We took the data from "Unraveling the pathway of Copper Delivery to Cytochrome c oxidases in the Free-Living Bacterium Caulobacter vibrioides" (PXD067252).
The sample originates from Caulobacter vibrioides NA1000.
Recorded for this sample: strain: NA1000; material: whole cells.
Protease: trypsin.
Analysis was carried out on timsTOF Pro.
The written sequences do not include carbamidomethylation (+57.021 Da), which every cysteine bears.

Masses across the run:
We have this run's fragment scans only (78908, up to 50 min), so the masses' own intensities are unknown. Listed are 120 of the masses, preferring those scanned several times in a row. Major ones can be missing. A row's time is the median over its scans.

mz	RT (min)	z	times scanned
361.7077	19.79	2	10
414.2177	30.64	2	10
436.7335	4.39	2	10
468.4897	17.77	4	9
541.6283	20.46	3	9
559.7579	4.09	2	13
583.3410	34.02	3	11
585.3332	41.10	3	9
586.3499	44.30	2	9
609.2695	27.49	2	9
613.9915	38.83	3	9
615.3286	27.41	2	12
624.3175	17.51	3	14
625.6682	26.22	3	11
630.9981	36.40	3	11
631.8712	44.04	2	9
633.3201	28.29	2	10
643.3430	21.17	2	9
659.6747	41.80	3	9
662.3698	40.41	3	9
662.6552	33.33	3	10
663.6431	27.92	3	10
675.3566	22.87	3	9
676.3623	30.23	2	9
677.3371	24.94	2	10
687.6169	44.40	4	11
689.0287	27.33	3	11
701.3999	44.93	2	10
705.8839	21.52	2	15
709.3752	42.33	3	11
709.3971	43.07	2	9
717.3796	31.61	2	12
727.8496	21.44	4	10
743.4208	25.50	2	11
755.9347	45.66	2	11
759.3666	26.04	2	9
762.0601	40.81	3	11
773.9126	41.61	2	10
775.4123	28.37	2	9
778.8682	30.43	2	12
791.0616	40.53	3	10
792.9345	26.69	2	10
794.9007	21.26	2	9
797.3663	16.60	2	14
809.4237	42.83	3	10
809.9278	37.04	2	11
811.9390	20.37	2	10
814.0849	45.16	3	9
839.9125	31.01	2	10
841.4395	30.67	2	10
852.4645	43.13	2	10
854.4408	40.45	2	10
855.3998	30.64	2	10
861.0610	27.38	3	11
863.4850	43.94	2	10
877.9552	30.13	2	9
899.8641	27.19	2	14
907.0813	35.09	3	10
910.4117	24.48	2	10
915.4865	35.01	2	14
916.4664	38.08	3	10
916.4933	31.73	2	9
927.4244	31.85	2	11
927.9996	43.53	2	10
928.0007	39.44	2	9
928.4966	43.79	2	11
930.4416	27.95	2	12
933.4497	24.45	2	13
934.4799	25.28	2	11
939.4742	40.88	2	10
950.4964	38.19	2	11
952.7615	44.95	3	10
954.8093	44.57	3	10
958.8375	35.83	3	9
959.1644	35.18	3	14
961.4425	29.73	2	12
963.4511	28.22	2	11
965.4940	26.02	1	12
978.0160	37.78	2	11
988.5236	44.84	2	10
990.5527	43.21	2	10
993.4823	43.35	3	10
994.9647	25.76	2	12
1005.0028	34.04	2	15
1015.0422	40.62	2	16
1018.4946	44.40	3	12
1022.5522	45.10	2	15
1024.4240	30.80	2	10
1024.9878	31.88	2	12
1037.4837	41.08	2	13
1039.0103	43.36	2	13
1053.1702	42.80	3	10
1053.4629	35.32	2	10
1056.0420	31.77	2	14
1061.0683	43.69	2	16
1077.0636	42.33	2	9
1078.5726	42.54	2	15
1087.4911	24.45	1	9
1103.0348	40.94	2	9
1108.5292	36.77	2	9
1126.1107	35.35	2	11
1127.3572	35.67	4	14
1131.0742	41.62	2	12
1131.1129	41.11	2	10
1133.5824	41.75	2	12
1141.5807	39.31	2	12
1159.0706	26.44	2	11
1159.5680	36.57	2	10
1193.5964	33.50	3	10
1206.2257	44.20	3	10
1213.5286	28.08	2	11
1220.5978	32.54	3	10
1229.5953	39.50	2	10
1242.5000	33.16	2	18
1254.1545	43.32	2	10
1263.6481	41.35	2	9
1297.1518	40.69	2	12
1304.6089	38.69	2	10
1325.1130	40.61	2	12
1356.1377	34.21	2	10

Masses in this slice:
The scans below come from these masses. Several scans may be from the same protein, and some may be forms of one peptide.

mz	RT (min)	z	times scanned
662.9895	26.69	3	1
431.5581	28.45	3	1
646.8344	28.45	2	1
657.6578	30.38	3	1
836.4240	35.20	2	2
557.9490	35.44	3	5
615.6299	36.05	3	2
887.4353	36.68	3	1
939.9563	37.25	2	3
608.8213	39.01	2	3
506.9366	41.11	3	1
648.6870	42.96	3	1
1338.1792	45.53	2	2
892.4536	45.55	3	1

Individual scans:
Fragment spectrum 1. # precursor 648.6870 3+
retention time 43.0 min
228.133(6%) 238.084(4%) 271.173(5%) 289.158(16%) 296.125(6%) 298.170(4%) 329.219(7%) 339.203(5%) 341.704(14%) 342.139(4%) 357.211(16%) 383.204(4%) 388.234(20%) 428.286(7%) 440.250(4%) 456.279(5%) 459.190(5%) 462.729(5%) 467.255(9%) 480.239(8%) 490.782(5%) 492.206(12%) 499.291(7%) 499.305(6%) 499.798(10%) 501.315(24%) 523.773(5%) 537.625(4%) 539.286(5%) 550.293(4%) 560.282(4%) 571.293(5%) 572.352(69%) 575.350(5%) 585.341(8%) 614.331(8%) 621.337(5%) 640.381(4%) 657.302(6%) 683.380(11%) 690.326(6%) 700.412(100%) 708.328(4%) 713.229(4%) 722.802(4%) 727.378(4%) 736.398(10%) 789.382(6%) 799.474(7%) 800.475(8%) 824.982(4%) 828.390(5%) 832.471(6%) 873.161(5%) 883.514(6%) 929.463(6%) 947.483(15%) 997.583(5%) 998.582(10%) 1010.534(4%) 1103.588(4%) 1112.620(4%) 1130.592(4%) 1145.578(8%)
Likeliest peptide: VSLGVQTFDPTVQALVNR
Confidence: very high, 99%
Other contenders: -
Labelled peaks: 228.133 internal-VQ, 289.158 y2+, 329.219 a4+, 339.203 b4-H2O+, 357.211 b4+, 388.234 y3+, 428.286 a5+, 456.279 b5+, 490.782 y9-NH3++, 492.206 internal-QTFD, 499.291 y9++, 501.315 y4+, 572.352 y5+, 621.337 y11-H2O++, 683.380 y6-NH3+, 700.412 y6+, 799.474 y7+, 832.471 b8+, 883.514 y8-NH3+, 929.463 b9-H2O+, 947.483 b9+, 997.583 y9+, 1112.620 y10+, 1145.578 b11+

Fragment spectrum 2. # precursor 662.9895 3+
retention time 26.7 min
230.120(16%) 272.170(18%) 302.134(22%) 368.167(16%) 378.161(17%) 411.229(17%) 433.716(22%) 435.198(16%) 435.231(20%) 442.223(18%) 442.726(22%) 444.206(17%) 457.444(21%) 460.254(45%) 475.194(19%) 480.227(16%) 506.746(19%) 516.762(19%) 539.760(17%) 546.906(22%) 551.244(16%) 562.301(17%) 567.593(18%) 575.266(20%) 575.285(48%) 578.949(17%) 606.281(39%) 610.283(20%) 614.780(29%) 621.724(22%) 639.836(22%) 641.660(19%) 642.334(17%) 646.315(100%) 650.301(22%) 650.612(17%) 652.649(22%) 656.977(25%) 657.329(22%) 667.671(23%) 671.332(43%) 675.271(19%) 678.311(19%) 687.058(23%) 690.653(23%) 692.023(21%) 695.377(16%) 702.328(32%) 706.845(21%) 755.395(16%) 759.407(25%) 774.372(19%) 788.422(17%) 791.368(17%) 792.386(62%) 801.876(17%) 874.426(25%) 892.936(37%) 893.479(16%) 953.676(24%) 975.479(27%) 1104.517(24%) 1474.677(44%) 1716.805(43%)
Likeliest peptide: KHQTM[+15.9949]IQETDLADIDGR
Confidence: very high, 99%
Other contenders: -
Labelled peaks: 433.716 b7-NH3++, 442.223 b7++, 460.254 y4+, 506.746 b8++, 575.285 y5+, 606.281 b10-NH3++, 614.780 b10++, 641.660 precursor-CH4SO+++, 646.315 y6+, 656.977 precursor-H2O+++, 671.332 b11++, 706.845 b12++, 755.395 b6+, 759.407 y7+, 874.426 y8+, 975.479 y9+, 1104.517 y10+, 1474.677 y13-H2O+

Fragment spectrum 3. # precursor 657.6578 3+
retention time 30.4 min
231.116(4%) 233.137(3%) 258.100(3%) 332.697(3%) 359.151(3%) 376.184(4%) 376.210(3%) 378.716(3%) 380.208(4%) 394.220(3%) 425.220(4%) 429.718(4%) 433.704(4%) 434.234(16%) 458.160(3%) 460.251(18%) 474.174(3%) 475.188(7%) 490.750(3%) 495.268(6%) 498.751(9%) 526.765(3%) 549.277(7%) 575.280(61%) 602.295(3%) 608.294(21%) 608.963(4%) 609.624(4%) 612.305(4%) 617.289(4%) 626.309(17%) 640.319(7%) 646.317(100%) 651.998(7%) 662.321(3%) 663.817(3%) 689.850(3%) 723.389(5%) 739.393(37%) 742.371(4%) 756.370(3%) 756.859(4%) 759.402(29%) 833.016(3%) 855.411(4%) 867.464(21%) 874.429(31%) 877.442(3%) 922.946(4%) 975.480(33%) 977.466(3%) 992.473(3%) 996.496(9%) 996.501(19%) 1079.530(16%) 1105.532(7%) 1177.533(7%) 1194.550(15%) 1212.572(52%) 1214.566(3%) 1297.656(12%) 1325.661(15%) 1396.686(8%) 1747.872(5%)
Against scan 2, the neutral mass is about 16.00 Da lighter. Recurring here: that scan's y4+, y5+, y6+, y7+, y8+ and y9+. Shifted by that mass, divided by the ion's charge: scan 2's b6+ to 739.393, b7++ to 434.234, b8++ to 498.751.
Likeliest peptide: KHQTMIQETDLADIDGR
Confidence: very high, 99%
Other contenders: -
Labelled peaks: 376.210 b3-H2O+, 380.208 y7++, 394.220 b3+, 425.220 b7-H2O++, 434.234 b7++, 460.251 y4+, 495.268 b4+, 498.751 b8++, 549.277 b9++, 575.280 y5+, 608.294 b5-H2O+, 626.309 b5+, 646.317 y6+, 689.850 b12-H2O++, 739.393 b6+, 742.371 y7-NH3+, 756.370 b13++, 759.402 y7+, 867.464 b7+, 874.429 y8+, 975.480 y9+, 996.496 b8+, 1079.530 b9-H2O+, 1194.550 b10-H2O+, 1212.572 b10+, 1214.566 y11-H2O+, 1297.656 a11+, 1325.661 b11+, 1396.686 b12+

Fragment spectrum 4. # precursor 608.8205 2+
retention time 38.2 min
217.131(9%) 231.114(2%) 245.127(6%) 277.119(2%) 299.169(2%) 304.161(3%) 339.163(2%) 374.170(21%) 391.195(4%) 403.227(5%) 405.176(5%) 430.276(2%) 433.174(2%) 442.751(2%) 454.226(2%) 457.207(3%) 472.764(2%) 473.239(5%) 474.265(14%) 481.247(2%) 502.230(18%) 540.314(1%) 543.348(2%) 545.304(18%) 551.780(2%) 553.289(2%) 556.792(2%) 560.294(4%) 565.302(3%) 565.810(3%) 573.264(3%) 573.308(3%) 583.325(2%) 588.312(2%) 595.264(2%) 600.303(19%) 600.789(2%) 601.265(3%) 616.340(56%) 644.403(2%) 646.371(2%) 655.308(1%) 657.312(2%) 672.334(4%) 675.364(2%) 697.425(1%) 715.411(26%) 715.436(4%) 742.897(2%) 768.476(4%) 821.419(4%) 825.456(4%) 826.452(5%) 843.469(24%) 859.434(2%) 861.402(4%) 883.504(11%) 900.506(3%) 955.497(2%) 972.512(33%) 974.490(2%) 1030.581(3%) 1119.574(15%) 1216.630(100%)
Likeliest peptide: PFEQVAAAVER
Confidence: very high, 99%
Other contenders: -
Labelled peaks: 217.131 a2+, 245.127 b2+, 277.119 internal-FE, 299.169 internal-QVA, 304.161 y2+, 374.170 b3+, 403.227 y3+, 405.176 internal-FEQ, 474.265 y4+, 502.230 b4+, 545.304 y5+, 551.780 y10-NH3++, 560.294 y10++, 600.303 precursor-NH3++, 616.340 y6+, 655.308 b6-NH3+, 672.334 b6+, 715.411 y7+, 825.456 y8-H2O+, 826.452 y8-NH3+, 843.469 y8+, 972.512 y9+, 1119.574 y10+, 1216.630 precursor+

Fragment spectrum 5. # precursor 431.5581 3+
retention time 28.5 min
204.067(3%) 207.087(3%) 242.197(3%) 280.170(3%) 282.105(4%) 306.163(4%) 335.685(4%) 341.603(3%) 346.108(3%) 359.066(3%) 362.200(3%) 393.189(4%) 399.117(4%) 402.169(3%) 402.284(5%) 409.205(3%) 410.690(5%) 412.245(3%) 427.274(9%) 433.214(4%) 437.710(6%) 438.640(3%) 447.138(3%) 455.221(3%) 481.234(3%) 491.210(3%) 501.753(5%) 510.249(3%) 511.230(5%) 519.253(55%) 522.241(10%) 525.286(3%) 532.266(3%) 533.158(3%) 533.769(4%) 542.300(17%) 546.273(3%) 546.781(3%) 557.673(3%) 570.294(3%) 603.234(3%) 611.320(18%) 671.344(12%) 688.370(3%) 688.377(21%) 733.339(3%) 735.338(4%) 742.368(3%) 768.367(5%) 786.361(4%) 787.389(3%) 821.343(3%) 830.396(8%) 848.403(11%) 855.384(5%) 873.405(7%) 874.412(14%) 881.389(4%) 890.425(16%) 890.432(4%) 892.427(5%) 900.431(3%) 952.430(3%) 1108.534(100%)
Likeliest peptide: ALAFSDEDRLR
Confidence: very high, 99%
Other contenders: -
Labelled peaks: 280.170 y4++, 335.685 y5-H2O++, 427.274 y3-NH3+, 447.138 internal-SDED, 510.249 y8-H2O++, 519.253 y8++, 542.300 y4-NH3+, 611.320 y10++, 671.344 y5-NH3+, 688.377 y5+, 786.361 y6-NH3+, 873.405 y7-NH3+, 890.432 y7+, 1108.534 y9+

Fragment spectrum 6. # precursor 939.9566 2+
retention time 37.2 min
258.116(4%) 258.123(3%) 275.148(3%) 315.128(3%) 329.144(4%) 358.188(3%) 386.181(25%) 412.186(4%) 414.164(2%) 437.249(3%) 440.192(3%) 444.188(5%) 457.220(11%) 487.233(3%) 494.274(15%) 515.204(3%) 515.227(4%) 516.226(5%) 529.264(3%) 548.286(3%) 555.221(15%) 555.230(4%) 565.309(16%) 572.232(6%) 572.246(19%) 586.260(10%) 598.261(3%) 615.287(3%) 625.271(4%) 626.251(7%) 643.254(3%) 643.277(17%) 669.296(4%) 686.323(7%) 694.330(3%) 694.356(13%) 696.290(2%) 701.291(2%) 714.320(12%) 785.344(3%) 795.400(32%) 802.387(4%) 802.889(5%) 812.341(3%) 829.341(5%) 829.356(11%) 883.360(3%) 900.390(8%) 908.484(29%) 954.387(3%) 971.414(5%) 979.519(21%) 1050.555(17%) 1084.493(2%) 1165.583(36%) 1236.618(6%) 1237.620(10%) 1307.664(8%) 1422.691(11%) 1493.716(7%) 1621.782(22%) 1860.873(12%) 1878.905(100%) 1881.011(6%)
Likeliest peptide: WAQADAADAALTEAGYVR
Confidence: very high, 99%
Other contenders: -
Labelled peaks: 258.123 b2+, 315.128 internal-QAD, 329.144 internal-ADAA, 358.188 a3+, 386.181 b3+, 437.249 y3+, 440.192 b4-NH3+, 457.220 b4+, 494.274 y4+, 548.286 y5-NH3+, 555.221 b5-NH3+, 565.309 y5+, 572.246 b5+, 615.287 a6+, 625.271 b6-H2O+, 626.251 b6-NH3+, 643.277 b6+, 686.323 a7+, 694.356 y6+, 714.320 b7+, 795.400 y7+, 802.387 y16-H2O++, 802.889 y16-NH3++, 829.341 b8+, 883.360 b9-NH3+, 900.390 b9+, 908.484 y8+, 954.387 b10-NH3+, 971.414 b10+, 979.519 y9+, 1050.555 y10+, 1084.493 b11+, 1165.583 y11+, 1236.618 y12+, 1307.664 y13+, 1422.691 y14+, 1493.716 y15+, 1621.782 y16+, 1878.905 precursor+

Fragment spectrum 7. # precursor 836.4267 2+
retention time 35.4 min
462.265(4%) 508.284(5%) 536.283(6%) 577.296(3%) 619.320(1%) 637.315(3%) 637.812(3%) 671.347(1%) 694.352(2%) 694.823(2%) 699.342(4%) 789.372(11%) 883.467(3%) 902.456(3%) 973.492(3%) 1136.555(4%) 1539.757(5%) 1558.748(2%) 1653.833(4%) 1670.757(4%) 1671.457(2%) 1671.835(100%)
Likeliest peptide: IGLDHYALPDDSLSR
Confidence: very high, 99%
Other contenders: -
Labelled peaks: 462.265 y4+, 508.284 a5+, 536.283 b5+, 577.296 y5+, 637.315 y11++, 637.812 y11++ 13C, 671.347 a6+, 694.823 y12++, 699.342 b6+, 789.372 y7+, 883.467 b8+, 902.456 y8+, 973.492 y9+, 1136.555 y10+, 1558.748 y14+, 1671.835 precursor+

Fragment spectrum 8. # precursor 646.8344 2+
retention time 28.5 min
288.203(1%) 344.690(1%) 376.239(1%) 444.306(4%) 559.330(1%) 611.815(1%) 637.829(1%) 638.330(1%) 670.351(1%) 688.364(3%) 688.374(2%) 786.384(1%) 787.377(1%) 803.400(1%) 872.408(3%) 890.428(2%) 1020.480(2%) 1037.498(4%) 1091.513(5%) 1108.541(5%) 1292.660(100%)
Same neutral mass as scan 5, at another charge and at about the same time. The peaks in common include that scan's y5+, y7+ and y9+.
Likeliest peptide: ALAFSDEDRLR
Confidence: very high, 99%
Other contenders: -
Labelled peaks: 288.203 y2+, 344.690 y5++, 444.306 y3+, 559.330 y4+, 637.829 precursor-H2O++, 638.330 precursor-NH3++, 688.374 y5+, 786.384 y6-NH3+, 803.400 y6+, 872.408 y7-H2O+, 890.428 y7+, 1020.480 y8-NH3+, 1037.498 y8+, 1091.513 y9-NH3+, 1108.541 y9+, 1292.660 precursor+

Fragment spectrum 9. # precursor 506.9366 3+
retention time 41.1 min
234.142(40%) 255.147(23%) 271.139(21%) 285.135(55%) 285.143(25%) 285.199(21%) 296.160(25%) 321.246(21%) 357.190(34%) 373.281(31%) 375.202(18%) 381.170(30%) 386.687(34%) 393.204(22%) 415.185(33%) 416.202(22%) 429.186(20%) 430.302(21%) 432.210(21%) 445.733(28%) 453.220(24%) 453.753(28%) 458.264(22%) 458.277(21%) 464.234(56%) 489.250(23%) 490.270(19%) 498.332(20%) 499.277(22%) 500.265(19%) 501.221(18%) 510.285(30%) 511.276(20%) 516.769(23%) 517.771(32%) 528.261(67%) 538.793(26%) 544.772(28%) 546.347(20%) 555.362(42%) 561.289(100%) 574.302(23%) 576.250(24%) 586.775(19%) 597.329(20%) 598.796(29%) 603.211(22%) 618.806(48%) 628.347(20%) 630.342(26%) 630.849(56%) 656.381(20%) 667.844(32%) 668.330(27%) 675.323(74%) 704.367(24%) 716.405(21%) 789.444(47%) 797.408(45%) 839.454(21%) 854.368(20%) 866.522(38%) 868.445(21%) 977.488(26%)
Likeliest peptide: IAVFGYAHVPWMK
Confidence: very high, 99%
Other contenders: -
Labelled peaks: 464.234 y3+, 544.772 y9++, 561.289 y4+, 667.844 y11++, 704.367 b7-H2O+, 797.408 y6+, 868.445 y7+

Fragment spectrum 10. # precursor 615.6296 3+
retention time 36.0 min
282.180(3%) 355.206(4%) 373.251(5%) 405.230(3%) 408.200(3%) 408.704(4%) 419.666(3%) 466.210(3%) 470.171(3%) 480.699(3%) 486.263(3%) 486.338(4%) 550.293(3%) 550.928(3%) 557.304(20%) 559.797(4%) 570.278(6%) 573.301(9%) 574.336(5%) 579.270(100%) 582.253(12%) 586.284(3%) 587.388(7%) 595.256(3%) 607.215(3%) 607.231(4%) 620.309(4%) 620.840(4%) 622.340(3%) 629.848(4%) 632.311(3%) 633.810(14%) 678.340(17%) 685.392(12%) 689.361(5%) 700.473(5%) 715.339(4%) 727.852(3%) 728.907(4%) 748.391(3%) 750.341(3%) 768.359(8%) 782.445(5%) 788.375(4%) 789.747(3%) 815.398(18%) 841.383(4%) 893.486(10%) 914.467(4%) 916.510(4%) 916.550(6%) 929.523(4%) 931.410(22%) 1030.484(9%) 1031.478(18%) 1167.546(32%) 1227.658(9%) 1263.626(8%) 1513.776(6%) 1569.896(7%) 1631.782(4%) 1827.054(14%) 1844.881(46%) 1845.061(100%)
Likeliest peptide: SEDHLSVYVHVPFCR
Confidence: very high, 99%
Other contenders: -
Labelled peaks: 408.200 y6++, 466.210 b8++, 579.270 y4+, 582.253 b5+, 632.311 y10++, 633.810 b11++, 678.340 y5+, 748.391 y12-H2O++, 750.341 b7-H2O+, 768.359 b7+, 815.398 y6+, 914.467 y7+, 931.410 b8+, 1030.484 b9+, 1167.546 b10+, 1263.626 y10+, 1513.776 y12+, 1844.881 precursor+

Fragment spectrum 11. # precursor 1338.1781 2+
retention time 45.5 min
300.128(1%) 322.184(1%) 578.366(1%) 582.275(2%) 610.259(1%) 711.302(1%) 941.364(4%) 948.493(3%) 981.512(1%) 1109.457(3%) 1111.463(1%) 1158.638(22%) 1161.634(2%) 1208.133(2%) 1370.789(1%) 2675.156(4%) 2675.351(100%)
Likeliest peptide: NFQGYTDDPAPVLVPIGPSSIGQFR
Confidence: high, 90%
Other contenders: -
Labelled peaks: 322.184 y2+, 610.259 b5+, 711.302 b6+, 941.364 b8+, 948.493 y9+, 1109.457 b10+, 1158.638 y11+, 1370.789 y13+, 2675.351 precursor+

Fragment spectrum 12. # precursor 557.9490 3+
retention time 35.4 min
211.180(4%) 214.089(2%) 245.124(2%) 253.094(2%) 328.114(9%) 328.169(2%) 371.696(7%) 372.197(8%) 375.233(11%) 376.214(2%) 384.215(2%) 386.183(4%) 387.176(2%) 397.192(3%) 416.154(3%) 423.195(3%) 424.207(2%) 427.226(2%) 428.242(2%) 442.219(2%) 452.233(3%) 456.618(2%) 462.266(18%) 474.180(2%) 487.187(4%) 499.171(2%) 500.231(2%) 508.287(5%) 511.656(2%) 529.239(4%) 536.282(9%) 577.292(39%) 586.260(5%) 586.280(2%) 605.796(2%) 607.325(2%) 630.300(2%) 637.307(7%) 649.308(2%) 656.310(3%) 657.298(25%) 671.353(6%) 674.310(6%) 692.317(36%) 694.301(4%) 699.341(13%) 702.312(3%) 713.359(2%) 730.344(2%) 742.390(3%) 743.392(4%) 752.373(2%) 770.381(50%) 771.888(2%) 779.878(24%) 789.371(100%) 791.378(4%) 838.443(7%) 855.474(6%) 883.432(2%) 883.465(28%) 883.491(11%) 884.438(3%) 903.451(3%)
The same neutral mass as scan 7, at another charge and at about the same time. Shared peaks include that scan's b5+, b6+, b8+, y4+, y5+, y7+ and y11++.
Likeliest peptide: IGLDHYALPDDSLSR
Confidence: very high, 99%
Other contenders: -
Labelled peaks: 245.124 y2-NH3+, 253.094 internal-DH, 328.114 internal-PDD, 375.233 y3+, 386.183 y7-H2O++, 416.154 internal-DHY, 423.195 internal-GLDH, 462.266 y4+, 508.287 a5+, 529.239 internal-LDHY, 536.282 b5+, 577.292 y5+, 605.796 b11++, 637.307 y11++, 649.308 b12++, 671.353 a6+, 674.310 y6-H2O+, 692.317 y6+, 699.341 b6+, 742.390 a7+, 752.373 b7-H2O+, 770.381 b7+, 779.878 y14++, 789.371 y7+, 855.474 a8+, 883.465 b8+, 884.438 y8-H2O+

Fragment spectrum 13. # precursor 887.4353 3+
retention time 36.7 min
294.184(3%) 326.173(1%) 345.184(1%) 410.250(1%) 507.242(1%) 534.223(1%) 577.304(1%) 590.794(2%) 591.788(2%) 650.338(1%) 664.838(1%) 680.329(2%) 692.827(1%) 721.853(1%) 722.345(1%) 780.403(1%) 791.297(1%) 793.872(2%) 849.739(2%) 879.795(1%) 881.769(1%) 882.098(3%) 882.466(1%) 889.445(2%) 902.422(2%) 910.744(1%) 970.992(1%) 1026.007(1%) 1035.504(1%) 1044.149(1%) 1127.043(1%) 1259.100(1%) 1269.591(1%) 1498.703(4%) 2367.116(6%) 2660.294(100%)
Likeliest peptide: LGEHDGLAHLHFGGGSPNALSPSDFK
Confidence: low, 60%
Other contenders: none of these - low, 40%
Labelled peaks: 294.184 y2+, 534.223 b5-H2O+, 590.794 b11++, 680.329 y6+, 722.345 b7+, 849.739 y25+++, 881.769 precursor-NH3+++, 1026.007 b21-NH3++, 1498.703 b15+, 2367.116 b24+, 2660.294 precursor+

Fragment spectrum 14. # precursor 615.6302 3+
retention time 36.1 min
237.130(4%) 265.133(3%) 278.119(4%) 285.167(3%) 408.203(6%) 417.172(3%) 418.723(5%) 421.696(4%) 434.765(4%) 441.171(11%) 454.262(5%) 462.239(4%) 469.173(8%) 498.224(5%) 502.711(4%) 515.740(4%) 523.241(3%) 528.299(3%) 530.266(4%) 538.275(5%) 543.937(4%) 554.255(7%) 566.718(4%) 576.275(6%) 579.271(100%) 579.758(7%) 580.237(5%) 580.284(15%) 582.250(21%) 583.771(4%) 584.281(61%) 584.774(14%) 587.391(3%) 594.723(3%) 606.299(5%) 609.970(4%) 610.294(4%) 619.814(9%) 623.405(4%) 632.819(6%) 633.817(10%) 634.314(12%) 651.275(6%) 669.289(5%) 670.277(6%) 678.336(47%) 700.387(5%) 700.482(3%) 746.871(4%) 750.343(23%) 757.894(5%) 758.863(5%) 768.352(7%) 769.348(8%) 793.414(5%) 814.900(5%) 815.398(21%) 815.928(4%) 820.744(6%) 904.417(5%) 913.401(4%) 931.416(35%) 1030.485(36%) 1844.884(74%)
The same precursor as scan 10 and at about the same time. The peaks in common include that scan's b7+, b8+, b9+, b11++, y4+, y5+, y6+ and y6++.
Likeliest peptide: SEDHLSVYVHVPFCR
Confidence: very high, 99%
Other contenders: -
Labelled peaks: 408.203 y6++, 441.171 a4+, 469.173 b4+, 515.740 b9++, 554.255 a5+, 579.271 y4+, 580.284 y9-NH3++, 582.250 b5+, 584.281 b10++, 633.817 b11++, 634.314 b11++ 13C, 651.275 b6-H2O+, 669.289 b6+, 678.336 y5+, 746.871 b13-H2O++, 750.343 b7-H2O+, 768.352 b7+, 814.900 y13++, 815.398 y6+, 913.401 b8-H2O+, 931.416 b8+, 1030.485 b9+, 1844.884 precursor+

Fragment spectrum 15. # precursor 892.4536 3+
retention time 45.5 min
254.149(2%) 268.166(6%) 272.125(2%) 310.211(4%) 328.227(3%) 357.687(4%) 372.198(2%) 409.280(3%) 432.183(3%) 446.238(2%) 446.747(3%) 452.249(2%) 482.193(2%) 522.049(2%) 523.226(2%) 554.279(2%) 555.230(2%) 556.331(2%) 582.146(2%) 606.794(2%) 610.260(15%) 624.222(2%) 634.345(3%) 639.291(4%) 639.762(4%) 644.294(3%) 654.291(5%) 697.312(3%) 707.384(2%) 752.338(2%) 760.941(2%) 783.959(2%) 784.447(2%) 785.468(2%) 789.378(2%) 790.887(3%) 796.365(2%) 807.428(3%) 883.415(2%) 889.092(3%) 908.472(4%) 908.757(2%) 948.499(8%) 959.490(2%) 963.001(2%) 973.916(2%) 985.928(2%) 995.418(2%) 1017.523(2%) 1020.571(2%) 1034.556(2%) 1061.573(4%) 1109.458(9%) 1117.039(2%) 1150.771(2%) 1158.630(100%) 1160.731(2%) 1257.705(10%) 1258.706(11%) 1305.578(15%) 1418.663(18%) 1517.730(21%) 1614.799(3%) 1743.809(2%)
The same neutral mass as scan 11, in a different charge state and at about the same time. The peaks in common include scan 11's b5+, b10+, y9+ and y11+.
Likeliest peptide: NFQGYTDDPAPVLVPIGPSSIGQFR
Confidence: high, 90%
Other contenders: -
Labelled peaks: 268.166 internal-APV, 272.125 internal-PSS, 310.211 internal-PVL, 409.280 internal-PVLV, 446.238 y8++, 452.249 internal-PIGPS, 610.260 b5+, 707.384 y6+, 783.959 y15++, 948.499 y9+, 1061.573 y10+, 1109.458 b10+, 1158.630 y11+, 1257.705 y12+, 1258.706 y12+ 13C, 1305.578 b12+, 1418.663 b13+, 1517.730 b14+, 1614.799 b15+

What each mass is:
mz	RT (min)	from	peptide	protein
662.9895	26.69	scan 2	KHQTM[+15.9949]IQETDLADIDGR	hemN
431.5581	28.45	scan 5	ALAFSDEDRLR	hemN
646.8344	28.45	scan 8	ALAFSDEDRLR	hemN
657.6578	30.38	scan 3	KHQTMIQETDLADIDGR	hemN
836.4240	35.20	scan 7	IGLDHYALPDDSLSR	hemN
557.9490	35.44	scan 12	IGLDHYALPDDSLSR	hemN
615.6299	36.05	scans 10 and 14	SEDHLSVYVHVPFCR	hemN
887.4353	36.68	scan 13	LGEHDGLAHLHFGGGSPNALSPSDFK (uncertain)	hemN, if the peptide is right
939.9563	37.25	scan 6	WAQADAADAALTEAGYVR	hemN
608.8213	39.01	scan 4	PFEQVAAAVER	hemN
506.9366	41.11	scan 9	IAVFGYAHVPWMK	hemN
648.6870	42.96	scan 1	VSLGVQTFDPTVQALVNR	hemN
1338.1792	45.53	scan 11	NFQGYTDDPAPVLVPIGPSSIGQFR	hemN
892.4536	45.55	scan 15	NFQGYTDDPAPVLVPIGPSSIGQFR	hemN

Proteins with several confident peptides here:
- Scans 1, 2, 3, 4, 5, 6, 7, 8, 9, 10, 11, 12, 14 and 15: 9 peptides of Coproporphyrinogen-III oxidase (hemN, A0A0H3C9G8). These scans cover residues 48-62, 167-184, 187-197, 237-299, 309-333 and 360-370 of its 454 residues. Scan 13 may belong here too.